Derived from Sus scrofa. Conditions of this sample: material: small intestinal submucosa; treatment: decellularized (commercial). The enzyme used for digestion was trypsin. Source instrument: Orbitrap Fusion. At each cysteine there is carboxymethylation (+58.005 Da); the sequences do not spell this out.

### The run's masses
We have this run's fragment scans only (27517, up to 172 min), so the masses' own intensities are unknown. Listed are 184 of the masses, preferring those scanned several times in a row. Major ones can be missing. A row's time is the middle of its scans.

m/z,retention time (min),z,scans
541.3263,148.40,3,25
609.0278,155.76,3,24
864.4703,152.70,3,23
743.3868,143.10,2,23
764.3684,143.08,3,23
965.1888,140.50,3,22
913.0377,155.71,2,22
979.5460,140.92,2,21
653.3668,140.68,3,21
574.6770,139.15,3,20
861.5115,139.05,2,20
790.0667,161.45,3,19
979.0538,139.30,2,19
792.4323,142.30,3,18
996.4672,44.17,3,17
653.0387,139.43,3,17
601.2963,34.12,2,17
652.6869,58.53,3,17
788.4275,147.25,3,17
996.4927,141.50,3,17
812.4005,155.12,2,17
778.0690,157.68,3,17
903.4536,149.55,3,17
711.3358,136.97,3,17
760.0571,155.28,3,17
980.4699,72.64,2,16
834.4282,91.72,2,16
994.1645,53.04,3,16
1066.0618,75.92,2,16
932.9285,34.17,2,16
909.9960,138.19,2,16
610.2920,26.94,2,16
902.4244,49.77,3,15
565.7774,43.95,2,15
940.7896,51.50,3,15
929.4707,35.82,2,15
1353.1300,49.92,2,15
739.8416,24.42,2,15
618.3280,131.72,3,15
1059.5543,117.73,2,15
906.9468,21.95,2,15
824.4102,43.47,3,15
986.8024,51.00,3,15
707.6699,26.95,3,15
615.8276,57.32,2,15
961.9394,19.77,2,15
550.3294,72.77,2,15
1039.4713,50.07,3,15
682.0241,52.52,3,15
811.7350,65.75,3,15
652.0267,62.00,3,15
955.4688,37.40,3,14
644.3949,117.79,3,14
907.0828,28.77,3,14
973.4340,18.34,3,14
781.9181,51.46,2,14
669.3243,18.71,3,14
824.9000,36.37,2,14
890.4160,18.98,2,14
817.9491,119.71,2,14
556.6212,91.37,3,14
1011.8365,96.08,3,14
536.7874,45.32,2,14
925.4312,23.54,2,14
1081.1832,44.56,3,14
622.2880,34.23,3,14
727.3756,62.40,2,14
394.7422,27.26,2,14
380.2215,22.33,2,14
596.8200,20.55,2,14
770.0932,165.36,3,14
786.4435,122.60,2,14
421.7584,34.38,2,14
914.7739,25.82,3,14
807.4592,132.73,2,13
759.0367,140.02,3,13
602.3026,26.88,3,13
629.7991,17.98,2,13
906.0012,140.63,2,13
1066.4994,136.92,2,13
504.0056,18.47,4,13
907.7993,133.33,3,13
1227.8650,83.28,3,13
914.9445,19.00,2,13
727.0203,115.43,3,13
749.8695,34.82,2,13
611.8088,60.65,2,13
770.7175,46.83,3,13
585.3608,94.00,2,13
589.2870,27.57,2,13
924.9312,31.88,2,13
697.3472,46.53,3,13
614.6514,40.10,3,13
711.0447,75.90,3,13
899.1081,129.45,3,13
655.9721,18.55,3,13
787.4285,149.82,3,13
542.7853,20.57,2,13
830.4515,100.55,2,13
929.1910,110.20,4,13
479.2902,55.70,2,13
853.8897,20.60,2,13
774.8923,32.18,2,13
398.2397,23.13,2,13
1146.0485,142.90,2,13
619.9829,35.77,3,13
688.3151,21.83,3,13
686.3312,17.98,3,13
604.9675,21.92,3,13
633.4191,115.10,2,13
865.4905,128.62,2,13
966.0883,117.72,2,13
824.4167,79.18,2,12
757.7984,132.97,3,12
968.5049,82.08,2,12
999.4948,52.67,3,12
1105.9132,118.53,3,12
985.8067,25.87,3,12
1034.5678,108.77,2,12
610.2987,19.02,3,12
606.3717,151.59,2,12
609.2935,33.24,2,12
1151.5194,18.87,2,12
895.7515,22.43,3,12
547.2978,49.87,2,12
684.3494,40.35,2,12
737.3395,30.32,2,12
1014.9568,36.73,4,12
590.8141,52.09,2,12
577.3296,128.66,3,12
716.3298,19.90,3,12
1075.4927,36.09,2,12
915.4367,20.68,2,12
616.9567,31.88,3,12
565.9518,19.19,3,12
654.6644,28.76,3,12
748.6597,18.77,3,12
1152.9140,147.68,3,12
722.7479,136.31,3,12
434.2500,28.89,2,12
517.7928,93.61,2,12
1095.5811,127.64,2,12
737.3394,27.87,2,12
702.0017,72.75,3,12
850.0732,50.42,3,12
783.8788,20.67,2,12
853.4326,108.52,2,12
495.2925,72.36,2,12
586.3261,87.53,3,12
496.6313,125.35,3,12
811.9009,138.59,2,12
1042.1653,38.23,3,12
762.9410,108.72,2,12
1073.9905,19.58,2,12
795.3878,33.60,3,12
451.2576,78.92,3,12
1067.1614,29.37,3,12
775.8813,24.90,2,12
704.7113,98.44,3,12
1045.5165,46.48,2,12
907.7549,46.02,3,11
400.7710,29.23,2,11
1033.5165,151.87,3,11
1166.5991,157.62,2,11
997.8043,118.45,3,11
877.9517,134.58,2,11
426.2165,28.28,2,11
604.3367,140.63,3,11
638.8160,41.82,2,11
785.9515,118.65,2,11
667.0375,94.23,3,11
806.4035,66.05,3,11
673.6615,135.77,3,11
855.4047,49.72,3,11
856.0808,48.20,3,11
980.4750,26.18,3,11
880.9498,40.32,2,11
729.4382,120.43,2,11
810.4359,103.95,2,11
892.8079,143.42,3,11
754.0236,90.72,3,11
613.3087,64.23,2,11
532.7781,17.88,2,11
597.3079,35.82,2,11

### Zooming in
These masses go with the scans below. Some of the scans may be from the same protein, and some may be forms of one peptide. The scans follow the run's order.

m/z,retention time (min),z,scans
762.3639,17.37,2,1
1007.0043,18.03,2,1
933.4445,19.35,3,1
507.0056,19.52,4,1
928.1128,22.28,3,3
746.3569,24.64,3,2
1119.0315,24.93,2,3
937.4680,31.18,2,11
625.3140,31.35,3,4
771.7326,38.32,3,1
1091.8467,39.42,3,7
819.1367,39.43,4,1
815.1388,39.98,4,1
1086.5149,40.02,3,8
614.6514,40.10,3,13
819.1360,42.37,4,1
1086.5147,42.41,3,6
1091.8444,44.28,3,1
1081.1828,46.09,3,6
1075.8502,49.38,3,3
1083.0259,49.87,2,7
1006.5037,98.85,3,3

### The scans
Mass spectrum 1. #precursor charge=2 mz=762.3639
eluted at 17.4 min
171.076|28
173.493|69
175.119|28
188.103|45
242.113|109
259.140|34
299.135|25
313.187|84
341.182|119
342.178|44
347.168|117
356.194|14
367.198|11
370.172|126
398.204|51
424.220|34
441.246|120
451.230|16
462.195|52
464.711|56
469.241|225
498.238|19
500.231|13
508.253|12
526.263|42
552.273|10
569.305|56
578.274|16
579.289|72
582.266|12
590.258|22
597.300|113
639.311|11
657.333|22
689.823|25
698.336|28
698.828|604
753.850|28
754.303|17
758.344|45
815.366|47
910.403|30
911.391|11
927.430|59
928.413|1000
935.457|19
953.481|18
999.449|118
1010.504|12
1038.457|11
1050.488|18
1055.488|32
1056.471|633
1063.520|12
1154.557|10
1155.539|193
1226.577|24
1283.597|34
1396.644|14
Assignments: 175.119 is y1 +R; 347.168 is y3 +GD; 927.430 is y10; 1055.488 is y12 +GA; 1154.557 is y13 +V; 698.336 is y16^2+ +P(+15.99)GA; 242.113 is b3 +GAP(+15.99); 299.135 is b4 +G; 370.172 is b5 +A; 469.241 is b6 +V; 526.263 is b7 +G; 597.300 is b8 +A; 935.457 is b12; 1063.520 is b14 +GA; 910.403 is y10-17; 1038.457 is y12-17; 689.823 is y16-17^2+; 451.230 is b6-18; 508.253 is b7-18; 579.289 is b8-18; 342.178 is a5; 441.246 is a6; 569.305 is a8; 753.850 is prec-17^2+; 341.182 is int P(+15.99)GAV; 398.204 is int P(+15.99)GAVG
Suggested sequence: GAP(+15.99)GAVGAP(+15.99)GPAGANGDR, 70%; another sequence or form, 30%
Source protein: Collagen type I alpha 2 chain (COL1A2, A0A8W4FM91), if the peptide is right

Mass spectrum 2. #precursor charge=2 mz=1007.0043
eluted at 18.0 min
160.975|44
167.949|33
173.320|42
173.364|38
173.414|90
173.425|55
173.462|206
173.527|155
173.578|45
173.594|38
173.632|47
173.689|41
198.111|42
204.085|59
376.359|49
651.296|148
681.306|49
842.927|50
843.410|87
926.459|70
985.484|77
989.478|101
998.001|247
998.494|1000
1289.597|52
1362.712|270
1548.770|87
Assignments: 1362.712 is y16; 1548.770 is y18 +GE; 651.296 is b6; 1289.597 is b14; 998.001 is prec-18^2+; 998.494 is prec-17^2+
Suggested sequence: HGNRGEP(+15.99)GPAGSVGPAGAVGPR, 30%; another sequence or form, 70%
Source protein: Collagen type I alpha 2 chain (COL1A2, A0A8W4FM91), if the peptide is right

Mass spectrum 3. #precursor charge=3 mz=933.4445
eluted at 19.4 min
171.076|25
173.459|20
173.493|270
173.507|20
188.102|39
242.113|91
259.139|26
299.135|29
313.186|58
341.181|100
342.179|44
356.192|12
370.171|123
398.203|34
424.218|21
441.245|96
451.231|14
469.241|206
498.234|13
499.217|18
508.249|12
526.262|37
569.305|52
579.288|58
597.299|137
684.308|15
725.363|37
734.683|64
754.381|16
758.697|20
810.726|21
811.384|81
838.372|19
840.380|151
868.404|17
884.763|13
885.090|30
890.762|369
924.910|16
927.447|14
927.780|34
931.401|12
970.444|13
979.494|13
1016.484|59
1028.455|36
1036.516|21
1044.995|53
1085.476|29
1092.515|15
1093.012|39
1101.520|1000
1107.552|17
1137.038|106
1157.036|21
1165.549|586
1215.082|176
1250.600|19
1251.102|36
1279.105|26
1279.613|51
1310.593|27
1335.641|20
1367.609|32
Assignments: 754.381 is y8; 979.494 is y11 +PAG; 1036.516 is y12 +G; 1107.552 is y13 +A; 725.363 is y16^2+ +RGE; 811.384 is y18^2+ +GD; 868.404 is y19^2+ +N; 1016.484 is y23^2+; 1044.995 is y24^2+ +G; 1101.520 is y25^2+ +P(+15.99); 1137.038 is y26^2+ +A; 1165.549 is y27^2+ +G; 1215.082 is y28^2+ +V; 1250.600 is y29^2+ +A; 1279.105 is y30^2+ +G; 1335.641 is y31^2+ +P(+15.99); 890.762 is y31^3+; 242.113 is b3 +GAP(+15.99); 299.135 is b4 +G; 370.171 is b5 +A; 469.241 is b6 +V; 526.262 is b7 +G; 597.299 is b8 +A; 1092.515 is y25-18^2+; 1093.012 is y25-17^2+; 1157.036 is y27-17^2+; 451.231 is b6-18; 508.249 is b7-18; 579.288 is b8-18; 342.179 is a5; 441.245 is a6; 569.305 is a8; 927.447 is prec-18^3+; 171.076 is int P(+15.99)G; 341.181 is int P(+15.99)GAV; 398.203 is int P(+15.99)GAVG; 927.780 is prec-18^3+ M+1; 1251.102 is y29^2+ M+1; 1279.613 is y30^2+ M+1
Suggested sequence: GAP(+15.99)GAVGAP(+15.99)GPAGANGDRGEAGPAGP(+15.99)AGP(+15.99)AGPR, 25%; GAP(+15.99)GAVGAP(+15.99)GPAGANGDRGEAGPAGP(+15.99)AGPAGP(+15.99)R, 25%; GAP(+15.99)GAVGAP(+15.99)GPAGANGDRGEAGPAGPAGP(+15.99)AGP(+15.99)R, 25%; another sequence or form, 25%
Source protein: Collagen type I alpha 2 chain (COL1A2, A0A8W4FM91), if the peptide is right

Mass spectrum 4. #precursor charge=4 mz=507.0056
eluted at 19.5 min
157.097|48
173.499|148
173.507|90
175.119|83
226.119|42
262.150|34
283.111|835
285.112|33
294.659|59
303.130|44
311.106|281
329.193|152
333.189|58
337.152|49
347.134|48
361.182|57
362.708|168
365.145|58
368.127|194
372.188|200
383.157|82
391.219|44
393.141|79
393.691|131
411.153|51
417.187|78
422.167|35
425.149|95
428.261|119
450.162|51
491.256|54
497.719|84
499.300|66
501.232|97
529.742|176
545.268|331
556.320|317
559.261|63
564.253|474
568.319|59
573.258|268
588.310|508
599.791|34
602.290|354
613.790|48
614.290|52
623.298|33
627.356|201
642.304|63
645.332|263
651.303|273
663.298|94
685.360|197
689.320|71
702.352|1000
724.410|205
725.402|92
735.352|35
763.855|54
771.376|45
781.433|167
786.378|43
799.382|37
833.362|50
Assignments: 175.119 is y1 +R; 329.193 is y3 +GP; 428.261 is y4 +V; 499.300 is y5 +A; 556.320 is y6 +G; 627.356 is y7 +A; 724.410 is y8 +P; 362.708 is y8^2+; 781.433 is y9 +G; 391.219 is y9^2+; 833.362 is b8; 417.187 is b8^2+; 501.232 is b10^2+ +PA; 529.742 is b11^2+ +G; 573.258 is b12^2+ +S; 651.303 is b14^2+ +VG; 735.352 is b16^2+ +PA; 763.855 is b17^2+ +G; 799.382 is b18^2+ +A; 588.310 is y14-17^2+; 564.253 is b12-18^2+; 613.790 is b13-18^2+; 642.304 is b14-18^2+; 226.119 is int GPA; 614.290 is b13-18^2+ M+1
Suggested sequence: (+27.99)-HGNRGEPGPAGSVGPAGAVGPR, 55%; another sequence or form, 45%
Source protein: Collagen type I alpha 2 chain (COL1A2, A0A8W4FM91), if the peptide is right

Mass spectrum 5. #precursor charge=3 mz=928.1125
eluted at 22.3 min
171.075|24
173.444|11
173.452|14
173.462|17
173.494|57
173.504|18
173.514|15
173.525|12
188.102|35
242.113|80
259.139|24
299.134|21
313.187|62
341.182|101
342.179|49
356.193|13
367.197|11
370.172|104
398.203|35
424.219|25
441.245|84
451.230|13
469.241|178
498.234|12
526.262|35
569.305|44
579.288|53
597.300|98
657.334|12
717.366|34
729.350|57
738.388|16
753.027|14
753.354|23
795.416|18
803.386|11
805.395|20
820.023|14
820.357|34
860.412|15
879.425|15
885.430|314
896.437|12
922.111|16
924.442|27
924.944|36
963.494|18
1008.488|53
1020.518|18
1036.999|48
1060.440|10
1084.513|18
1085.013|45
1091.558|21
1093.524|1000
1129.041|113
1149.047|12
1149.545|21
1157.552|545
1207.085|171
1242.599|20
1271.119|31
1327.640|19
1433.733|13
Assignments: 738.388 is y8; 795.416 is y9 +G; 398.203 is y9^2+; 963.494 is y11 +PA; 1020.518 is y12 +G; 1091.558 is y13 +A; 1433.733 is y16 +RGE; 717.366 is y16^2+; 803.386 is y18^2+ +GD; 860.412 is y19^2+ +N; 924.442 is y21^2+ +GA; 1008.488 is y23^2+ +PA; 1036.999 is y24^2+ +G; 1093.524 is y25^2+ +P(+15.99); 1129.041 is y26^2+ +A; 1157.552 is y27^2+ +G; 1207.085 is y28^2+ +V; 1242.599 is y29^2+ +A; 1271.119 is y30^2+ +G; 1327.640 is y31^2+ +P(+15.99); 885.430 is y31^3+; 242.113 is b3 +GAP(+15.99); 299.134 is b4 +G; 370.172 is b5 +A; 469.241 is b6 +V; 526.262 is b7 +G; 597.300 is b8 +A; 753.354 is b18^2+; 1084.513 is y25-18^2+; 1085.013 is y25-17^2+; 1149.047 is y27-17^2+; 451.230 is b6-18; 579.288 is b8-18; 342.179 is a5; 441.245 is a6; 569.305 is a8; 922.111 is prec-18^3+; 171.075 is int P(+15.99)G; 341.182 is int P(+15.99)GAV; 924.944 is y21^2+ M+1; 1149.545 is y27-17^2+ M+1
Suggested sequence: GAP(+15.99)GAVGAP(+15.99)GPAGANGDRGEAGPAGP(+15.99)AGPAGPR, 25%; GAP(+15.99)GAVGAP(+15.99)GPAGANGDRGEAGPAGPAGP(+15.99)AGPR, 25%; GAP(+15.99)GAVGAP(+15.99)GPAGANGDRGEAGPAGPAGPAGP(+15.99)R, 25%; another sequence or form, 25%
Source protein: Collagen type I alpha 2 chain (COL1A2, A0A8W4FM91), if the peptide is right

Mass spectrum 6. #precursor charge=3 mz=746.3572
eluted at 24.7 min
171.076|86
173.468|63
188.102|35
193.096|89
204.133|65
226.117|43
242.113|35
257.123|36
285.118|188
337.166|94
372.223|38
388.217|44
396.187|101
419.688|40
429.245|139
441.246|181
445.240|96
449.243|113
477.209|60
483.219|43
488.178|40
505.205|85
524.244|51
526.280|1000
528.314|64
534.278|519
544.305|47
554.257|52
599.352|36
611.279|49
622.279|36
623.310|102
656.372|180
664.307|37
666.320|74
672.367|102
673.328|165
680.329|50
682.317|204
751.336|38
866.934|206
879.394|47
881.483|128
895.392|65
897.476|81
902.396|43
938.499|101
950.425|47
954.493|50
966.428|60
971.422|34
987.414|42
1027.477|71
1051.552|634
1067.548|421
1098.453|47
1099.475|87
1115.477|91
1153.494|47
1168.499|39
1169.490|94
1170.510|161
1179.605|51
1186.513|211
Assignments: 204.133 is y2 +GK; 372.223 is y4 +PA; 429.245 is y5 +G; 528.314 is y6 +V; 599.352 is y7 +A; 656.372 is y8 +G; 881.483 is y10 +PQ; 441.246 is y10^2+; 938.499 is y11 +G; 1051.552 is y12 +P(+15.99); 526.280 is y12^2+; 1179.605 is y14 +GA; 866.934 is y21^2+; 505.205 is b5; 987.414 is b11; 1115.477 is b13 +AG; 1186.513 is b14 +A; 488.178 is b5-17; 1098.453 is b13-17; 1168.499 is b14-18; 1169.490 is b14-17; 193.096 is a2; 477.209 is a5; 171.076 is int P(+15.99)G; 226.117 is int PQ; 242.113 is int GP(+15.99)A; 257.123 is int QGA; 285.118 is int P(+15.99)GN; 396.187 is int P(+15.99)GPQ; 483.219 is int P(+15.99)GP(+15.99)AGA; 524.244 is int P(+15.99)GPQGA
Suggested sequence: GYP(+15.99)GNP(+15.99)GP(+15.99)AGAAGAP(+15.99)GPQGAVGPAGK, 70%; another sequence or form, 30%
Source protein: Collagen type I alpha 2 chain (COL1A2, A0A8W4FM91), if the peptide is right

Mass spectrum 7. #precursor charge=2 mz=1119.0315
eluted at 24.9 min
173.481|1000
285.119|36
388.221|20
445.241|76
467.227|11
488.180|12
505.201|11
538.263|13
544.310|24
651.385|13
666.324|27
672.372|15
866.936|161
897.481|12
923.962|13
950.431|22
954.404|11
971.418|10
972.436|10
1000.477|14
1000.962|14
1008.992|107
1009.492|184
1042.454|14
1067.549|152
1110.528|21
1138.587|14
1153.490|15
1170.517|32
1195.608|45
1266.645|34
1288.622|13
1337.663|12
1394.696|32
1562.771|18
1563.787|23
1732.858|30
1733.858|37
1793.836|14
Assignments: 388.221 is y4; 445.241 is y5 +G; 544.310 is y6 +V; 672.372 is y8 +GA; 897.481 is y10 +PQ; 1067.549 is y12 +P(+15.99)G; 1138.587 is y13 +A; 1195.608 is y14 +G; 1266.645 is y15 +A; 1337.663 is y16 +A; 1394.696 is y17 +G; 1562.771 is y19 +PA; 1732.858 is y21 +P(+15.99)G; 866.936 is y21^2+; 923.962 is y22^2+ +N; 1008.992 is y24^2+ +P(+15.99)G; 505.201 is b5; 971.418 is b11; 1042.454 is b12 +A; 1170.517 is b14 +GA; 1000.477 is y24-17^2+; 488.180 is b5-17; 954.404 is b11-17; 1153.490 is b14-17; 1110.528 is prec-17^2+; 285.119 is int P(+15.99)GN; 467.227 is int P(+15.99)GPAGA; 1009.492 is y24^2+ M+1; 1563.787 is y19 M+1; 1733.858 is y21 M+1
Suggested sequence: GYP(+15.99)GNP(+15.99)GPAGAAGAP(+15.99)GPQGAVGP(+15.99)AGK, 70%; another sequence or form, 30%
Source protein: Collagen type I alpha 2 chain (COL1A2, A0A8W4FM91), if the peptide is right

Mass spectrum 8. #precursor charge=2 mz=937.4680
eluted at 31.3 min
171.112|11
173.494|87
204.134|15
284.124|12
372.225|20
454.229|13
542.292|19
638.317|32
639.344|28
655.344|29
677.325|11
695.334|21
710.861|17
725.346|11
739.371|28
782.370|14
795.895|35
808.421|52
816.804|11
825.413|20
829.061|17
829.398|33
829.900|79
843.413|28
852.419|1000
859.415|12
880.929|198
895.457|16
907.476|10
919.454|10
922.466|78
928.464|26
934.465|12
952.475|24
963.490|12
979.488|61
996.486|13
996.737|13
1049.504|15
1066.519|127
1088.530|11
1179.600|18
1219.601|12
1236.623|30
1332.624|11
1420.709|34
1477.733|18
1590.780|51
Assignments: 204.134 is y2 +GK; 372.225 is y4 +PA; 542.292 is y6 +P(+15.99)G; 655.344 is y7 +P(+15.99); 825.413 is y9 +P(+15.99)G; 922.466 is y10 +P; 979.488 is y11 +G; 1066.519 is y12 +S; 1179.600 is y13 +I; 1236.623 is y14 +G; 1420.709 is y16 +PS; 710.861 is y16^2+; 1477.733 is y17 +G; 739.371 is y17^2+; 1590.780 is y18 +P(+15.99); 795.895 is y18^2+; 852.419 is y19^2+ +P(+15.99); 880.929 is y20^2+ +G; 171.112 is b2 +IG; 454.229 is b5 +P(+15.99)P(+15.99)G; 638.317 is b7 +PS; 695.334 is b8 +G; 808.421 is b9 +I; 895.457 is b10 +S; 952.475 is b11 +G; 1219.601 is b14 +PP(+15.99)G; 1049.504 is y12-17; 843.413 is y19-18^2+; 677.325 is b8-18; 934.465 is b11-18; 928.464 is prec-18^2+; 284.124 is int GP(+15.99)P(+15.99)
Suggested sequence: IGP(+15.99)P(+15.99)GPSGISGPP(+15.99)GP(+15.99)P(+15.99)GPAGK, 75%; another sequence or form, 25%
Source protein: Collagen type I alpha 2 chain (COL1A2, A0A8W4FM91), if the peptide is right

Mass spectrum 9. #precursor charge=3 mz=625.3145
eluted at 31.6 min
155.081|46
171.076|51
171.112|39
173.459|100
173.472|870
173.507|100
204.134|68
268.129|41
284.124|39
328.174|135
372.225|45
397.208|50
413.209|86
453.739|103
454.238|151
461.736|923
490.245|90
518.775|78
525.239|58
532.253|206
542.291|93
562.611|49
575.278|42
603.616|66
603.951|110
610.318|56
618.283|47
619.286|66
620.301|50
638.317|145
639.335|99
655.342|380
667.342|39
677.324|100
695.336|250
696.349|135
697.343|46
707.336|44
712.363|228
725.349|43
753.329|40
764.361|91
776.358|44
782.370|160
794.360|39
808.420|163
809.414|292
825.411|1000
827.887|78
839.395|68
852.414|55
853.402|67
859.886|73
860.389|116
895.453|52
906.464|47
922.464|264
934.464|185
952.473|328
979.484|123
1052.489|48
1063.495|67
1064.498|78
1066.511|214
Assignments: 204.134 is y2 +GK; 372.225 is y4 +PA; 542.291 is y6 +P(+15.99)G; 655.342 is y7 +P(+15.99); 328.174 is y7^2+; 712.363 is y8 +G; 825.411 is y9 +P(+15.99); 413.209 is y9^2+; 922.464 is y10 +P; 461.736 is y10^2+; 979.484 is y11 +G; 490.245 is y11^2+; 1066.511 is y12 +S; 852.414 is y19^2+; 171.112 is b2 +IG; 397.208 is b4 +P(+15.99)P(+15.99); 638.317 is b7 +GPS; 695.336 is b8 +G; 808.420 is b9 +I; 895.453 is b10 +S; 952.473 is b11 +G; 620.301 is b7-18; 677.324 is b8-18; 934.464 is b11-18; 610.318 is a7; 667.342 is a8; 155.081 is int GP; 171.076 is int GP(+15.99); 268.129 is int P(+15.99)GP; 284.124 is int GP(+15.99)P(+15.99)
Suggested sequence: IGP(+15.99)P(+15.99)GPSGISGPP(+15.99)GP(+15.99)P(+15.99)GPAGK, 60%; IGPP(+15.99)GP(+15.99)SGISGPP(+15.99)GP(+15.99)P(+15.99)GPAGK, 10%; another sequence or form, 30%
Source protein: Collagen type I alpha 2 chain (COL1A2, A0A8W4FM91), if the peptide is right

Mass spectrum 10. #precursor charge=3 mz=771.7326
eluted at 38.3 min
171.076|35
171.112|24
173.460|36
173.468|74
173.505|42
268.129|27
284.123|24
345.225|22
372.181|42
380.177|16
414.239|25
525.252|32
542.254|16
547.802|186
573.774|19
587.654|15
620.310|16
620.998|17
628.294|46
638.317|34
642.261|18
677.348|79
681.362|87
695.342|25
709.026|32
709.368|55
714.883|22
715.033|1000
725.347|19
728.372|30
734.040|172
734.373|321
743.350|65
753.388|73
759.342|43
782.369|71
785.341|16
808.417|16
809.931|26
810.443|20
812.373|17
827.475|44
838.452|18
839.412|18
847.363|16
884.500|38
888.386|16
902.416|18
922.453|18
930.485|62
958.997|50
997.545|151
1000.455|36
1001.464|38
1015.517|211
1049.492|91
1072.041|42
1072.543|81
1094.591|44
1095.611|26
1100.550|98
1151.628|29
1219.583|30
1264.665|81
Assignments: 345.225 is y3 +GLR; 827.475 is y8; 414.239 is y8^2+; 884.500 is y9 +G; 997.545 is y10 +P(+15.99); 1094.591 is y11 +P; 547.802 is y11^2+; 1151.628 is y12 +G; 1264.665 is y13 +P(+15.99); 681.362 is y14^2+ +P; 753.388 is y16^2+ +SG; 809.931 is y17^2+ +I; 838.452 is y18^2+ +G; 930.485 is y20^2+ +PS; 958.997 is y21^2+ +G; 1015.517 is y22^2+ +P(+15.99); 677.348 is y22^3+; 1072.041 is y23^2+ +P(+15.99); 715.033 is y23^3+; 1100.550 is y24^2+ +G; 734.040 is y24^3+; 171.112 is b2 +IG; 638.317 is b7; 695.342 is b8 +G; 808.417 is b9 +I; 1219.583 is b14; 810.443 is y8-17; 620.310 is b7-18; 268.129 is int P(+15.99)GP; 284.123 is int GP(+15.99)P(+15.99); 734.373 is y24^3+ M+1; 1072.543 is y23^2+ M+1
Suggested sequence: IGP(+15.99)P(+15.99)GPSGISGPP(+15.99)GPP(+15.99)GPAGKEGLR, 90%
Source protein: Collagen type I alpha 2 chain (COL1A2, A0A8W4FM91)

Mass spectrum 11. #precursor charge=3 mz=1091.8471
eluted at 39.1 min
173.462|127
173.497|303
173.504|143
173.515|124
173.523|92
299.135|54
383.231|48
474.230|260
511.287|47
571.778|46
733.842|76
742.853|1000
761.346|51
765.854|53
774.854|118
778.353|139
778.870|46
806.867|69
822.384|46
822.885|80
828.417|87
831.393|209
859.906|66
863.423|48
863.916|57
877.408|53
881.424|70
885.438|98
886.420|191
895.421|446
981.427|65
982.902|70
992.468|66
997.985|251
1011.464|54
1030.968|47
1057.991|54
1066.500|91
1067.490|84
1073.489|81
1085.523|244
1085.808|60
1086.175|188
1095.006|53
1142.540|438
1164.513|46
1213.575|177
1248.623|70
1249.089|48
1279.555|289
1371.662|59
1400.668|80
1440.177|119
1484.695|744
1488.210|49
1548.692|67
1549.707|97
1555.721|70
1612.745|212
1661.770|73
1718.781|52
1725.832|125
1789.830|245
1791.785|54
Assignments: 474.230 is y4; 828.417 is y8; 885.438 is y9 +G; 1085.523 is y11 +P(+15.99)S; 1142.540 is y12 +G; 571.778 is y12^2+; 1213.575 is y13 +A; 1371.662 is y15 +GT; 1484.695 is y16 +P(+15.99); 742.853 is y16^2+; 1555.721 is y17 +A; 1612.745 is y18 +G; 806.867 is y18^2+; 1725.832 is y19 +L; 863.423 is y19^2+; 997.985 is y22^2+ +P(+15.99)GV; 1488.210 is y32^2+; 299.135 is b4; 1279.555 is b14; 1548.692 is b17 +P(+15.99)GV; 774.854 is b17^2+; 1661.770 is b18 +L; 831.393 is b18^2+; 1718.781 is b19 +G; 859.906 is b19^2+; 1789.830 is b20 +A; 895.421 is b20^2+; 1030.968 is b23^2+ +P(+15.99)GT; 1066.500 is b24^2+ +A; 1095.006 is b25^2+ +G; 1400.668 is b32^2+; 733.842 is y16-18^2+; 765.854 is b17-18^2+; 822.384 is b18-18^2+; 822.885 is b18-17^2+; 886.420 is b20-18^2+; 1057.991 is b24-17^2+; 1086.175 is prec-17^3+; 383.231 is int P(+15.99)GVL; 511.287 is int P(+15.99)GVLGA; 1549.707 is b17 M+1
Suggested sequence: GPSGP(+15.99)P(+15.99)GPDGNKGEP(+15.99)GVLGAP(+15.99)GTAGP(+15.99)SGPSGLP(+15.99)GER, 15%; GPSGPP(+15.99)GP(+15.99)DGNKGEP(+15.99)GVLGAP(+15.99)GTAGP(+15.99)SGPSGLP(+15.99)GER, 15%; another sequence or form, 70%
Source protein: Collagen type I alpha 2 chain (COL1A2, A0A8W4FM91), if the peptide is right

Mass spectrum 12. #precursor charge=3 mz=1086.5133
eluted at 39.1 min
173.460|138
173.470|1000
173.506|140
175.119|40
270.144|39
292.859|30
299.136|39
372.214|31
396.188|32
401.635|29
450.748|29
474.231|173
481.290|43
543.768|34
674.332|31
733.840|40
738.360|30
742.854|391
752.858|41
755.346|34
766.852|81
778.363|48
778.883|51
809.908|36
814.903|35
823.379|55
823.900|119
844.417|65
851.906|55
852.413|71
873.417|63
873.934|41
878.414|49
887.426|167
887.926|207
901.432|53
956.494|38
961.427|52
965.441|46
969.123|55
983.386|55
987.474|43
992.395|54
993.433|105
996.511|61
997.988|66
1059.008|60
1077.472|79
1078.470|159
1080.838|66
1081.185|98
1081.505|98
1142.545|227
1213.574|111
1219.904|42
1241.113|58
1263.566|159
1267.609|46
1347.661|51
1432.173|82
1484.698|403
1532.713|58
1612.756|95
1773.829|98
Assignments: 175.119 is y1 +R; 474.231 is y4 +P(+15.99)GE; 844.417 is y8; 901.432 is y9 +G; 1142.545 is y12 +GPS; 1213.574 is y13 +A; 1484.698 is y16 +P(+15.99)GT; 742.854 is y16^2+; 778.363 is y17^2+ +A; 1612.756 is y18 +G; 997.988 is y22^2+; 299.136 is b4; 396.188 is b5 +P; 1263.566 is b14; 1532.713 is b17 +P(+15.99)GV; 766.852 is b17^2+; 851.906 is b19^2+ +LG; 1773.829 is b20 +A; 887.426 is b20^2+; 733.840 is y16-18^2+; 878.414 is b20-18^2+; 1080.838 is prec-17^3+; 270.144 is int P(+15.99)GV; 852.413 is b19^2+ M+1; 887.926 is b20^2+ M+1
Suggested sequence: GPSGPP(+15.99)GPDGNKGEP(+15.99)GVLGAP(+15.99)GTAGPSGP(+15.99)SGLP(+15.99)GER, 35%; another sequence or form, 65%
Source protein: Collagen type I alpha 2 chain (COL1A2, A0A8W4FM91), if the peptide is right

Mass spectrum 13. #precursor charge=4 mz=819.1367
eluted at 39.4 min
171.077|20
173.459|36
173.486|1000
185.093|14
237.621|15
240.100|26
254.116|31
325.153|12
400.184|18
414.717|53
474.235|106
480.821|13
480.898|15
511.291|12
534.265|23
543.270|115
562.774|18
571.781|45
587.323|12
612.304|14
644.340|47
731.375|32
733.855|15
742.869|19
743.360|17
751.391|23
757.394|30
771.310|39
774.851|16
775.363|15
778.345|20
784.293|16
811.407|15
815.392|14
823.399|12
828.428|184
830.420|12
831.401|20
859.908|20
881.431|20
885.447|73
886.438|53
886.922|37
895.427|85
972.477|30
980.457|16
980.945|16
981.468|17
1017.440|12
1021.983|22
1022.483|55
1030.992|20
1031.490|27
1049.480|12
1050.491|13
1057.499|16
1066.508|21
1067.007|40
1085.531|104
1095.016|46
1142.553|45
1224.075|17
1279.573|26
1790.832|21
Assignments: 474.235 is y4; 237.621 is y4^2+; 587.323 is y5 +L; 644.340 is y6 +G; 731.375 is y7 +S; 828.428 is y8 +P; 414.717 is y8^2+; 885.447 is y9 +G; 972.477 is y10 +S; 1085.531 is y11 +P(+15.99); 543.270 is y11^2+; 1142.553 is y12 +G; 571.781 is y12^2+; 171.077 is b2 +GP(+15.99); 1279.573 is b14; 774.851 is b17^2+ +P(+15.99)GV; 831.401 is b18^2+ +L; 859.908 is b19^2+ +G; 895.427 is b20^2+ +A; 980.457 is b22^2+ +P(+15.99)G; 1030.992 is b23^2+ +T; 1066.508 is b24^2+ +A; 1095.016 is b25^2+ +G; 811.407 is y8-17; 534.265 is y11-18^2+; 562.774 is y12-18^2+; 733.855 is y16-18^2+; 240.100 is b3-18; 886.922 is b20-17^2+; 1021.983 is b23-18^2+; 1022.483 is b23-17^2+; 1057.499 is b24-18^2+; 185.093 is int AP(+15.99); 325.153 is int GPP(+15.99)G; 400.184 is int P(+15.99)GTAG; 511.291 is int P(+15.99)GVLGA; 1031.490 is b23^2+ M+1; 1067.007 is b24^2+ M+1
Suggested sequence: GP(+15.99)SGPP(+15.99)GPDGNKGEP(+15.99)GVLGAP(+15.99)GTAGP(+15.99)SGPSGLP(+15.99)GER, 35%; another sequence or form, 65%
Source protein: Collagen type I alpha 2 chain (COL1A2, A0A8W4FM91), if the peptide is right

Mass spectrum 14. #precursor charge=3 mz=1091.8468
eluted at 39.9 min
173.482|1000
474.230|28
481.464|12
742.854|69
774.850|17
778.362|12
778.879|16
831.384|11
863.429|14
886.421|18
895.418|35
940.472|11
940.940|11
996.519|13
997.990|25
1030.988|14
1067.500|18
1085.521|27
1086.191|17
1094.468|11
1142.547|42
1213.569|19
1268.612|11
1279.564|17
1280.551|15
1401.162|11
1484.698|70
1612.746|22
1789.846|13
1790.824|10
Assignments: no assignments
Suggested sequence: no confident match

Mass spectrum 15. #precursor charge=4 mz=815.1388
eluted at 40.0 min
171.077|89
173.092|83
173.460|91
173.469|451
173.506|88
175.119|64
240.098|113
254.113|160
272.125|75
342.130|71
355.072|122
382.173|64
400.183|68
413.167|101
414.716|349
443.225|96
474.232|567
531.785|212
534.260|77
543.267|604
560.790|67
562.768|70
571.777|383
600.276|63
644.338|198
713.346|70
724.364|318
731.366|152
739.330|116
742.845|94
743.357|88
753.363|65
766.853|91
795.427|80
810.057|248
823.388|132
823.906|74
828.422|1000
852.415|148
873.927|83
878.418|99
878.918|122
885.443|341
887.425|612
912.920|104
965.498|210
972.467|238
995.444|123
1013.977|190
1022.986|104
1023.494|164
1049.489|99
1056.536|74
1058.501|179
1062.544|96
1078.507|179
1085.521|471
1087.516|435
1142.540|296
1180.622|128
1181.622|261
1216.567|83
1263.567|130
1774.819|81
Assignments: 175.119 is y1 +R; 474.232 is y4 +P(+15.99)GE; 644.338 is y6 +GL; 731.366 is y7 +S; 828.422 is y8 +P; 414.716 is y8^2+; 885.443 is y9 +G; 443.225 is y9^2+; 972.467 is y10 +S; 1085.521 is y11 +P(+15.99); 543.267 is y11^2+; 1142.540 is y12 +G; 571.777 is y12^2+; 742.845 is y16^2+; 171.077 is b2 +GP(+15.99); 1263.567 is b14; 766.853 is b17^2+ +P(+15.99)GV; 823.388 is b18^2+ +L; 887.425 is b20^2+ +GA; 1022.986 is b23^2+ +P(+15.99)GT; 1058.501 is b24^2+ +A; 534.260 is y11-18^2+; 562.768 is y12-18^2+; 240.098 is b3-18; 878.418 is b20-18^2+; 878.918 is b20-17^2+; 1013.977 is b23-18^2+; 1049.489 is b24-18^2+; 1078.507 is b25-17^2+; 173.092 is int TA; 254.113 is int P(+15.99)GT-18; 272.125 is int P(+15.99)GT; 400.183 is int P(+15.99)GTAG; 1023.494 is b23^2+ M+1
Suggested sequence: GP(+15.99)SGPPGPDGNKGEP(+15.99)GVLGAP(+15.99)GTAGP(+15.99)SGPSGLP(+15.99)GER, 20%; GPSGPP(+15.99)GPDGNKGEP(+15.99)GVLGAP(+15.99)GTAGP(+15.99)SGPSGLP(+15.99)GER, 10%; another sequence or form, 70%
Source protein: Collagen type I alpha 2 chain (COL1A2, A0A8W4FM91), if the peptide is right

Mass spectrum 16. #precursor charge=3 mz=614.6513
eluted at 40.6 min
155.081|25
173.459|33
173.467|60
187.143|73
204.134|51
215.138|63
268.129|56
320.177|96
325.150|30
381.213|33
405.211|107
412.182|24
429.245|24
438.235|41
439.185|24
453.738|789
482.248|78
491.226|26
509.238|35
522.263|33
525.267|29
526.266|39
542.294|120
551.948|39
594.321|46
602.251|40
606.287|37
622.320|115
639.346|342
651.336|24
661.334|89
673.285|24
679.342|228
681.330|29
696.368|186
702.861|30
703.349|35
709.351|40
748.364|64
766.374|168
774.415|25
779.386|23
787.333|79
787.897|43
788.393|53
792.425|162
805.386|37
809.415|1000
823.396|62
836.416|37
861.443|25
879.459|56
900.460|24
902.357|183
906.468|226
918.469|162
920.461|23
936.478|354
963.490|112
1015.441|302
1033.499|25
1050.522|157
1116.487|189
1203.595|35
Assignments: 204.134 is y2 +GK; 429.245 is y5 +GPA; 542.294 is y6 +P(+15.99); 639.346 is y7 +P; 320.177 is y7^2+; 696.368 is y8 +G; 809.415 is y9 +P(+15.99); 405.211 is y9^2+; 906.468 is y10 +P; 453.738 is y10^2+; 963.490 is y11 +G; 482.248 is y11^2+; 1050.522 is y12 +S; 702.861 is y16^2+; 787.897 is y18^2+ +P(+15.99)G; 836.416 is y19^2+ +P; 381.213 is b4; 438.235 is b5 +G; 622.320 is b7 +PS; 679.342 is b8 +G; 792.425 is b9 +I; 879.459 is b10 +S; 936.478 is b11 +G; 1203.595 is b14 +PP(+15.99)G; 525.267 is y6-17; 1033.499 is y12-17; 779.386 is y18-17^2+; 661.334 is b8-18; 774.415 is b9-18; 861.443 is b10-18; 918.469 is b11-18; 594.321 is a7; 155.081 is int GP; 268.129 is int GPP(+15.99); 325.150 is int GPP(+15.99)G; 412.182 is int P(+15.99)GPSG; 509.238 is int PP(+15.99)GPSG; 788.393 is y18^2+ M+1
Suggested sequence: IGPP(+15.99)GPSGISGPP(+15.99)GPP(+15.99)GPAGK, 85%; another sequence or form, 15%
Source protein: Collagen type I alpha 2 chain (COL1A2, A0A8W4FM91)

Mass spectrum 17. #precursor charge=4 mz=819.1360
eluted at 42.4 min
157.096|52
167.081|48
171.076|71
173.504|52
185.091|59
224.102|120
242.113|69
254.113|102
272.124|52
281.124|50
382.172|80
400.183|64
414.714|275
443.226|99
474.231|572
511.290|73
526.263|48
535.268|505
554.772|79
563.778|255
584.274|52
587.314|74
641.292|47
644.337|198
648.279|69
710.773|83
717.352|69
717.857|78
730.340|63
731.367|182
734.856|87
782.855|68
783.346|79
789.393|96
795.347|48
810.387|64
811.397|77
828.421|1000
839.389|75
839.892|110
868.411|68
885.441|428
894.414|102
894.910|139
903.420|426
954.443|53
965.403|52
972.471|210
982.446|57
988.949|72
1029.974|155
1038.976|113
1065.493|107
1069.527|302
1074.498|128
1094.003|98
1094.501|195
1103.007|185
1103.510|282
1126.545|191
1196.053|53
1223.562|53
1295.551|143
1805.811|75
Assignments: 474.231 is y4; 587.314 is y5 +L; 644.337 is y6 +G; 731.367 is y7 +S; 828.421 is y8 +P; 414.714 is y8^2+; 885.441 is y9 +G; 443.226 is y9^2+; 972.471 is y10 +S; 1069.527 is y11 +P; 535.268 is y11^2+; 1126.545 is y12 +G; 563.778 is y12^2+; 734.856 is y16^2+; 242.113 is b3 +GPS; 1295.551 is b14; 648.279 is b14^2+; 782.855 is b17^2+ +P(+15.99)GV; 839.389 is b18^2+ +L; 903.420 is b20^2+ +GA; 1038.976 is b23^2+ +P(+15.99)GT; 1074.498 is b24^2+ +A; 1103.007 is b25^2+ +G; 1223.562 is b28^2+ +PSG; 811.397 is y8-17; 868.411 is y9-17; 526.263 is y11-18^2+; 554.772 is y12-18^2+; 224.102 is b3-18; 281.124 is b4-18; 894.414 is b20-18^2+; 894.910 is b20-17^2+; 1029.974 is b23-18^2+; 1065.493 is b24-18^2+; 1094.003 is b25-18^2+; 1094.501 is b25-17^2+; 157.096 is int GV; 167.081 is int PS-18; 171.076 is int GP(+15.99); 185.091 is int PS; 254.113 is int P(+15.99)GT-18; 272.124 is int P(+15.99)GT; 400.183 is int P(+15.99)GTAG; 511.290 is int P(+15.99)GVLGA; 839.892 is b18^2+ M+1; 1103.510 is b25^2+ M+1
Suggested sequence: GPSGP(+15.99)P(+15.99)GP(+15.99)DGNKGEP(+15.99)GVLGAP(+15.99)GTAGPSGPSGLP(+15.99)GER, 35%; another sequence or form, 65%
Source protein: Collagen type I alpha 2 chain (COL1A2, A0A8W4FM91), if the peptide is right

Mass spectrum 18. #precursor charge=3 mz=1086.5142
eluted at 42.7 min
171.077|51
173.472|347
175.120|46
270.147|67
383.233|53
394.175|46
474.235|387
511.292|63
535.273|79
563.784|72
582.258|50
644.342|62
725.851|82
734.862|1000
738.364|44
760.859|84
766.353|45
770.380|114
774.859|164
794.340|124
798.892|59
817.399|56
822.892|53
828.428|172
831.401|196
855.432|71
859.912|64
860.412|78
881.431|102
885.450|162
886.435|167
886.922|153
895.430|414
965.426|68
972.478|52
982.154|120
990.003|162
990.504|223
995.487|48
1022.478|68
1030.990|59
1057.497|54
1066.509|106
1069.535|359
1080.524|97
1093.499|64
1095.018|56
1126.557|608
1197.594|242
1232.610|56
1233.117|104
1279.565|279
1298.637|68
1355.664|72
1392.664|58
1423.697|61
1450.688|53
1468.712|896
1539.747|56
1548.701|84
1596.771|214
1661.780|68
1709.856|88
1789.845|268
Assignments: 175.120 is y1 +R; 474.235 is y4 +P(+15.99)GE; 644.342 is y6 +GL; 828.428 is y8 +PS; 885.450 is y9 +G; 972.478 is y10 +S; 1069.535 is y11 +P; 535.273 is y11^2+; 1126.557 is y12 +G; 563.784 is y12^2+; 1197.594 is y13 +A; 1298.637 is y14 +T; 1355.664 is y15 +G; 1468.712 is y16 +P(+15.99); 734.862 is y16^2+; 1539.747 is y17 +A; 770.380 is y17^2+; 1596.771 is y18 +G; 798.892 is y18^2+; 1709.856 is y19 +L; 855.432 is y19^2+; 990.003 is y22^2+ +P(+15.99)GV; 1232.610 is y27^2+; 1423.697 is y31^2+; 171.077 is b2 +GP(+15.99); 582.258 is b7; 794.340 is b9 +PD; 1093.499 is b12 +GNK; 1279.565 is b14 +GE; 1548.701 is b17 +P(+15.99)GV; 774.859 is b17^2+; 1661.780 is b18 +L; 831.401 is b18^2+; 859.912 is b19^2+ +G; 1789.845 is b20 +A; 895.430 is b20^2+; 1030.990 is b23^2+ +P(+15.99)GT; 1066.509 is b24^2+ +A; 1095.018 is b25^2+ +G; 1392.664 is b32^2+; 1450.688 is y16-18; 725.851 is y16-18^2+; 394.175 is b5-18; 766.353 is b17-17^2+; 822.892 is b18-17^2+; 886.922 is b20-17^2+; 1022.478 is b23-17^2+; 1057.497 is b24-18^2+; 1080.524 is prec-18^3+; 270.147 is int P(+15.99)GV; 383.233 is int P(+15.99)GVL; 511.292 is int P(+15.99)GVLGA; 860.412 is b19^2+ M+1; 990.504 is y22^2+ M+1; 1233.117 is y27^2+ M+1
Suggested sequence: GP(+15.99)SGPP(+15.99)GPDGNKGEP(+15.99)GVLGAP(+15.99)GTAGPSGPSGLP(+15.99)GER, 60%; GPSGP(+15.99)P(+15.99)GPDGNKGEP(+15.99)GVLGAP(+15.99)GTAGPSGPSGLP(+15.99)GER, 10%; another sequence or form, 30%
Source protein: Collagen type I alpha 2 chain (COL1A2, A0A8W4FM91), if the peptide is right

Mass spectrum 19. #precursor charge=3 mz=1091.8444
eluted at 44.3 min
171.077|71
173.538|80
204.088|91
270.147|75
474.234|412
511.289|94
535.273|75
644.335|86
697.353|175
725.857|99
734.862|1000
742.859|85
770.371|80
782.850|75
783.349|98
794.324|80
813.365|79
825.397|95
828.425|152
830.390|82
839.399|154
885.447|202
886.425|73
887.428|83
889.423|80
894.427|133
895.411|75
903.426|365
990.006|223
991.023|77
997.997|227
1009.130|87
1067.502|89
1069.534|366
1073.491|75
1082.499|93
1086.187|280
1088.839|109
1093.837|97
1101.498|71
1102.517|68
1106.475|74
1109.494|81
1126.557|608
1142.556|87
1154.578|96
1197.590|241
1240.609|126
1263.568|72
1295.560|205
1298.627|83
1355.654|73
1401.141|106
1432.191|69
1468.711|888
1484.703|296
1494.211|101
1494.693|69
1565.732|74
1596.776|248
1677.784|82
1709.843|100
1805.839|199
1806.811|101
Assignments: 474.234 is y4; 644.335 is y6 +GL; 828.425 is y8 +PS; 885.447 is y9 +G; 1069.534 is y11 +PS; 535.273 is y11^2+; 1126.557 is y12 +G; 1197.590 is y13 +A; 1298.627 is y14 +T; 1355.654 is y15 +G; 1468.711 is y16 +P(+15.99); 734.862 is y16^2+; 770.371 is y17^2+ +A; 1596.776 is y18 +G; 1709.843 is y19 +L; 990.006 is y22^2+ +P(+15.99)GV; 171.077 is b2 +GP(+15.99); 1109.494 is b12; 1295.560 is b14 +GE; 782.850 is b17^2+ +P(+15.99)GV; 1677.784 is b18 +L; 839.399 is b18^2+; 1805.839 is b20 +GA; 903.426 is b20^2+; 725.857 is y16-18^2+; 830.390 is b18-18^2+; 894.427 is b20-18^2+; 1263.568 is b29-17^2+; 1086.187 is prec-17^3+; 270.147 is int P(+15.99)GV; 511.289 is int P(+15.99)GVLGA; 783.349 is b17^2+ M+1
Suggested sequence: GP(+15.99)SGP(+15.99)P(+15.99)GPDGNKGEP(+15.99)GVLGAP(+15.99)GTAGPSGPSGLP(+15.99)GER, 15%; GP(+15.99)SGPP(+15.99)GP(+15.99)DGNKGEP(+15.99)GVLGAP(+15.99)GTAGPSGPSGLP(+15.99)GER, 15%; another sequence or form, 70%
Source protein: Collagen type I alpha 2 chain (COL1A2, A0A8W4FM91), if the peptide is right

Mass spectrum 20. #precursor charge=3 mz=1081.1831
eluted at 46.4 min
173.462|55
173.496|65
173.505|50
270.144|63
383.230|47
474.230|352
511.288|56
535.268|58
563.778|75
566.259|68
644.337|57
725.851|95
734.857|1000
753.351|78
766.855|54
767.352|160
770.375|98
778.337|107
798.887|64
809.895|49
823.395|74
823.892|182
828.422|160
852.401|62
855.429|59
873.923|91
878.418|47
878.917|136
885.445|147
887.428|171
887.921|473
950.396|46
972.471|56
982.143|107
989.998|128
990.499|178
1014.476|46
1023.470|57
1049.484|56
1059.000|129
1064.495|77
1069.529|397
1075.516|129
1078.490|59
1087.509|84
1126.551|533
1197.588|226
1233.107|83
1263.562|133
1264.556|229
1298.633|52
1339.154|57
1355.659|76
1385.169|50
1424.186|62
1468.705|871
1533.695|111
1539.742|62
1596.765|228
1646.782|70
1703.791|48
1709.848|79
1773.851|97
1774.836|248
Assignments: 474.230 is y4; 644.337 is y6 +GL; 828.422 is y8 +PS; 885.445 is y9 +G; 972.471 is y10 +S; 1069.529 is y11 +P; 535.268 is y11^2+; 1126.551 is y12 +G; 563.778 is y12^2+; 1197.588 is y13 +A; 1298.633 is y14 +T; 1355.659 is y15 +G; 1468.705 is y16 +P(+15.99); 734.857 is y16^2+; 1539.742 is y17 +A; 770.375 is y17^2+; 1596.765 is y18 +G; 798.887 is y18^2+; 1709.848 is y19 +L; 855.429 is y19^2+; 989.998 is y22^2+ +P(+15.99)GV; 566.259 is b7; 778.337 is b9 +PD; 1263.562 is b14; 766.855 is b17^2+ +P(+15.99)GV; 823.395 is b18^2+ +L; 1773.851 is b20 +GA; 887.428 is b20^2+; 725.851 is y16-18^2+; 878.418 is b20-18^2+; 878.917 is b20-17^2+; 1014.476 is b23-17^2+; 1075.516 is prec-17^3+; 270.144 is int P(+15.99)GV; 383.230 is int P(+15.99)GVL; 511.288 is int P(+15.99)GVLGA; 990.499 is y22^2+ M+1
Suggested sequence: GPSGPP(+15.99)GPDGNKGEP(+15.99)GVLGAP(+15.99)GTAGPSGPSGLP(+15.99)GER, 30%; another sequence or form, 70%
Source protein: Collagen type I alpha 2 chain (COL1A2, A0A8W4FM91), if the peptide is right

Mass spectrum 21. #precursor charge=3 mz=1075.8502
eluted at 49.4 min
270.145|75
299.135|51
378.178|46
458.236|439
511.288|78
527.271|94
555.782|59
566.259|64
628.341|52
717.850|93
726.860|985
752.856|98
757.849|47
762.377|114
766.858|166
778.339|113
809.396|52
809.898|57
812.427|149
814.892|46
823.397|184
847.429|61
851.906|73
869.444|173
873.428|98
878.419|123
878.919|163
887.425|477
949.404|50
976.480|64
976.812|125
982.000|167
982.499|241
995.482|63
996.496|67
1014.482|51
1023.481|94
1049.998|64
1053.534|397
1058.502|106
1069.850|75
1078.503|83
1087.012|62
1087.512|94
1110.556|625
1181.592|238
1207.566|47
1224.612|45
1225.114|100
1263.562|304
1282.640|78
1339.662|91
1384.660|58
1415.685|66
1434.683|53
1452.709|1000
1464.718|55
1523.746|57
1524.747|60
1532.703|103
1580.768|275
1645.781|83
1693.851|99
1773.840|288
Assignments: 458.236 is y4; 628.341 is y6 +GL; 812.427 is y8 +PS; 869.444 is y9 +G; 1053.534 is y11 +PS; 527.271 is y11^2+; 1110.556 is y12 +G; 555.782 is y12^2+; 1181.592 is y13 +A; 1282.640 is y14 +T; 1339.662 is y15 +G; 1452.709 is y16 +P(+15.99); 726.860 is y16^2+; 1523.746 is y17 +A; 762.377 is y17^2+; 1580.768 is y18 +G; 1693.851 is y19 +L; 847.429 is y19^2+; 982.000 is y22^2+ +P(+15.99)GV; 1224.612 is y27^2+; 1415.685 is y31^2+; 995.482 is y33^3+ +GP; 299.135 is b4; 566.259 is b7 +PP(+15.99)G; 778.339 is b9 +PD; 949.404 is b11 +GN; 1263.562 is b14 +KGE; 1532.703 is b17 +P(+15.99)GV; 766.858 is b17^2+; 1645.781 is b18 +L; 823.397 is b18^2+; 851.906 is b19^2+ +G; 1773.840 is b20 +A; 887.425 is b20^2+; 1058.502 is b24^2+; 1087.012 is b25^2+ +G; 1207.566 is b28^2+ +PSG; 1384.660 is b32^2+; 717.850 is y16-18^2+; 378.178 is b5-18; 757.849 is b17-18^2+; 878.419 is b20-18^2+; 878.919 is b20-17^2+; 1049.998 is b24-17^2+; 1078.503 is b25-17^2+; 1069.850 is prec-18^3+; 270.145 is int P(+15.99)GV; 511.288 is int P(+15.99)GVLGA; 982.499 is y22^2+ M+1; 1087.512 is b25^2+ M+1; 1225.114 is y27^2+ M+1; 1524.747 is y17 M+1
Suggested sequence: GPSGPP(+15.99)GPDGNKGEP(+15.99)GVLGAP(+15.99)GTAGPSGPSGLPGER, 70%; another sequence or form, 30%
Source protein: Collagen type I alpha 2 chain (COL1A2, A0A8W4FM91), if the peptide is right

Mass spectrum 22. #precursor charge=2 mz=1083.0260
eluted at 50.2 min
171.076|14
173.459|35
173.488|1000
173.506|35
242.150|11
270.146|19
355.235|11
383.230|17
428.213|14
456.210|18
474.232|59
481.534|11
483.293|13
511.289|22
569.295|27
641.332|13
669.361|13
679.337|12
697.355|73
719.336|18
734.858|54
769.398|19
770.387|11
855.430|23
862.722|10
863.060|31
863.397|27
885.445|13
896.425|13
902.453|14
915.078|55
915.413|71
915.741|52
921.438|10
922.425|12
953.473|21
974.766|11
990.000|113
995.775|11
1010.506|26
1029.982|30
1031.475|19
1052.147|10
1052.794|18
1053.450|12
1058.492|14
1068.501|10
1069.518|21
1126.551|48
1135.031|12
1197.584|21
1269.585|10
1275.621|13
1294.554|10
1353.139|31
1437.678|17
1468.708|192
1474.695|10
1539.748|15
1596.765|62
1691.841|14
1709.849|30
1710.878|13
Assignments: 474.232 is y4; 885.445 is y9; 1126.551 is y12 +GPS; 1197.584 is y13 +A; 1468.708 is y16 +P(+15.99)GT; 734.858 is y16^2+; 1539.748 is y17 +A; 1596.765 is y18 +G; 1709.849 is y19 +L; 855.430 is y19^2+; 990.000 is y22^2+ +P(+15.99)GV; 456.210 is b5; 569.295 is b6 +L; 697.355 is b8 +GA; 1691.841 is b20; 679.337 is b8-18; 428.213 is a5; 669.361 is a8; 242.150 is int LGA; 270.146 is int P(+15.99)GV; 383.230 is int P(+15.99)GVL; 511.289 is int P(+15.99)GVLGA
Suggested sequence: GEP(+15.99)GVLGAP(+15.99)GTAGPSGPSGLP(+15.99)GER, 40%; another sequence or form, 60%
Source protein: Collagen type I alpha 2 chain (COL1A2, A0A8W4FM91), if the peptide is right

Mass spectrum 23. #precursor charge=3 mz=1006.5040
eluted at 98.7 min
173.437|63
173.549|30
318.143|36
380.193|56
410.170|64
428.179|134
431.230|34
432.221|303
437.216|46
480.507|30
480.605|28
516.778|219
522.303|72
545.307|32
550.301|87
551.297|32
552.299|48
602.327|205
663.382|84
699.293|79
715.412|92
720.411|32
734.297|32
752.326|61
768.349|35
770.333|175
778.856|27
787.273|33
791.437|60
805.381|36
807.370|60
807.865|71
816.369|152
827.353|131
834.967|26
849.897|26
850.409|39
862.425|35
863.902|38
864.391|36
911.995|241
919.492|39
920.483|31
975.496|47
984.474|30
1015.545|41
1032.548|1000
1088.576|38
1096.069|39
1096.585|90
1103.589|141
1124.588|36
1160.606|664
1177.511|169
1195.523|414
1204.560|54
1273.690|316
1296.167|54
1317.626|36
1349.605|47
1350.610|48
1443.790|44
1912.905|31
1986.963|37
Assignments: 432.221 is y4; 545.307 is y5 +L; 602.327 is y6 +G; 715.412 is y7 +L; 919.492 is y9 +GF; 1032.548 is y10 +P(+15.99); 516.778 is y10^2+; 1103.589 is y11 +A; 552.299 is y11^2+; 1160.606 is y12 +G; 1273.690 is y13 +L; 1443.790 is y15 +GI; 834.967 is y17^2+ +PQ; 911.995 is y19^2+ +PG; 1096.069 is y23^2+; 1124.588 is y24^2+ +G; 428.179 is b5; 699.293 is b8 +P(+15.99)GT; 770.333 is b9 +A; 827.353 is b10 +G; 1195.523 is b14; 1349.605 is b16 +PG; 410.170 is b5-18; 752.326 is b9-18; 1177.511 is b14-18; 318.143 is int P(+15.99)GF; 380.193 is int PGPQ; 431.230 is int P(+15.99)GFL; 437.216 is int PGPQG; 550.301 is int PGPQGI; 1350.610 is b16 M+1
Suggested sequence: GPSGEP(+15.99)GTAGPP(+15.99)GTPGPQGILGAP(+15.99)GFLGLP(+15.99)GSR, 70%; another sequence or form, 30%
Source protein: Collagen type I alpha 2 chain (COL1A2, A0A8W4FM91), if the peptide is right

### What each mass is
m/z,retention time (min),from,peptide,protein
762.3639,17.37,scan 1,GAP(+15.99)GAVGAP(+15.99)GPAGANGDR (uncertain),"COL1A2, if the peptide is right"
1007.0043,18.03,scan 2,HGNRGEP(+15.99)GPAGSVGPAGAVGPR (only a guess),"COL1A2, if the peptide is right"
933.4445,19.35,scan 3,GAP(+15.99)GAVGAP(+15.99)GPAGANGDRGEAGPAGP(+15.99)AGP(+15.99)AGPR (only a guess),"COL1A2, if the peptide is right"
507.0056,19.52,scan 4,(+27.99)-HGNRGEPGPAGSVGPAGAVGPR (uncertain),"COL1A2, if the peptide is right"
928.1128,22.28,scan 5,GAP(+15.99)GAVGAP(+15.99)GPAGANGDRGEAGPAGP(+15.99)AGPAGPR (only a guess),"COL1A2, if the peptide is right"
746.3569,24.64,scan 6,GYP(+15.99)GNP(+15.99)GP(+15.99)AGAAGAP(+15.99)GPQGAVGPAGK (uncertain),"COL1A2, if the peptide is right"
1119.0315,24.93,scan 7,GYP(+15.99)GNP(+15.99)GPAGAAGAP(+15.99)GPQGAVGP(+15.99)AGK (uncertain),"COL1A2, if the peptide is right"
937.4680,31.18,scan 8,IGP(+15.99)P(+15.99)GPSGISGPP(+15.99)GP(+15.99)P(+15.99)GPAGK (uncertain),"COL1A2, if the peptide is right"
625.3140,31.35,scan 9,IGP(+15.99)P(+15.99)GPSGISGPP(+15.99)GP(+15.99)P(+15.99)GPAGK (uncertain),"COL1A2, if the peptide is right"
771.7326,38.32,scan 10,IGP(+15.99)P(+15.99)GPSGISGPP(+15.99)GPP(+15.99)GPAGKEGLR,COL1A2
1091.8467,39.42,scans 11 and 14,GPSGP(+15.99)P(+15.99)GPDGNKGEP(+15.99)GVLGAP(+15.99)GTAGP(+15.99)SGPSGLP(+15.99)GER (only a guess),"COL1A2, if the peptide is right"
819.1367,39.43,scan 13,GP(+15.99)SGPP(+15.99)GPDGNKGEP(+15.99)GVLGAP(+15.99)GTAGP(+15.99)SGPSGLP(+15.99)GER (only a guess),"COL1A2, if the peptide is right"
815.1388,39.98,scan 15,GP(+15.99)SGPPGPDGNKGEP(+15.99)GVLGAP(+15.99)GTAGP(+15.99)SGPSGLP(+15.99)GER (only a guess),"COL1A2, if the peptide is right"
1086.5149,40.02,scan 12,GPSGPP(+15.99)GPDGNKGEP(+15.99)GVLGAP(+15.99)GTAGPSGP(+15.99)SGLP(+15.99)GER (only a guess),"COL1A2, if the peptide is right"
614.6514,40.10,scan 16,IGPP(+15.99)GPSGISGPP(+15.99)GPP(+15.99)GPAGK,COL1A2
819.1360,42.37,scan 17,GPSGP(+15.99)P(+15.99)GP(+15.99)DGNKGEP(+15.99)GVLGAP(+15.99)GTAGPSGPSGLP(+15.99)GER (only a guess),"COL1A2, if the peptide is right"
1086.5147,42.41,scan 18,GP(+15.99)SGPP(+15.99)GPDGNKGEP(+15.99)GVLGAP(+15.99)GTAGPSGPSGLP(+15.99)GER (uncertain),"COL1A2, if the peptide is right"
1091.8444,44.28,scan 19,GP(+15.99)SGP(+15.99)P(+15.99)GPDGNKGEP(+15.99)GVLGAP(+15.99)GTAGPSGPSGLP(+15.99)GER (only a guess),"COL1A2, if the peptide is right"
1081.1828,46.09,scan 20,GPSGPP(+15.99)GPDGNKGEP(+15.99)GVLGAP(+15.99)GTAGPSGPSGLP(+15.99)GER (only a guess),"COL1A2, if the peptide is right"
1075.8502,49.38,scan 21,GPSGPP(+15.99)GPDGNKGEP(+15.99)GVLGAP(+15.99)GTAGPSGPSGLPGER (uncertain),"COL1A2, if the peptide is right"
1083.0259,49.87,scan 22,GEP(+15.99)GVLGAP(+15.99)GTAGPSGPSGLP(+15.99)GER (only a guess),"COL1A2, if the peptide is right"
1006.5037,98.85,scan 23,GPSGEP(+15.99)GTAGPP(+15.99)GTPGPQGILGAP(+15.99)GFLGLP(+15.99)GSR (uncertain),"COL1A2, if the peptide is right"

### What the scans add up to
- Scans 10 and 16: 2 peptides of Collagen type I alpha 2 chain (COL1A2, A0A8W4FM91). These scans cover residues 797-821 of its 1367 residues. Scans 1, 2, 3, 4, 5, 6, 7, 8, 9, 11, 12, 13, 15, 17, 18, 19, 20, 21, 22 and 23 may belong here too.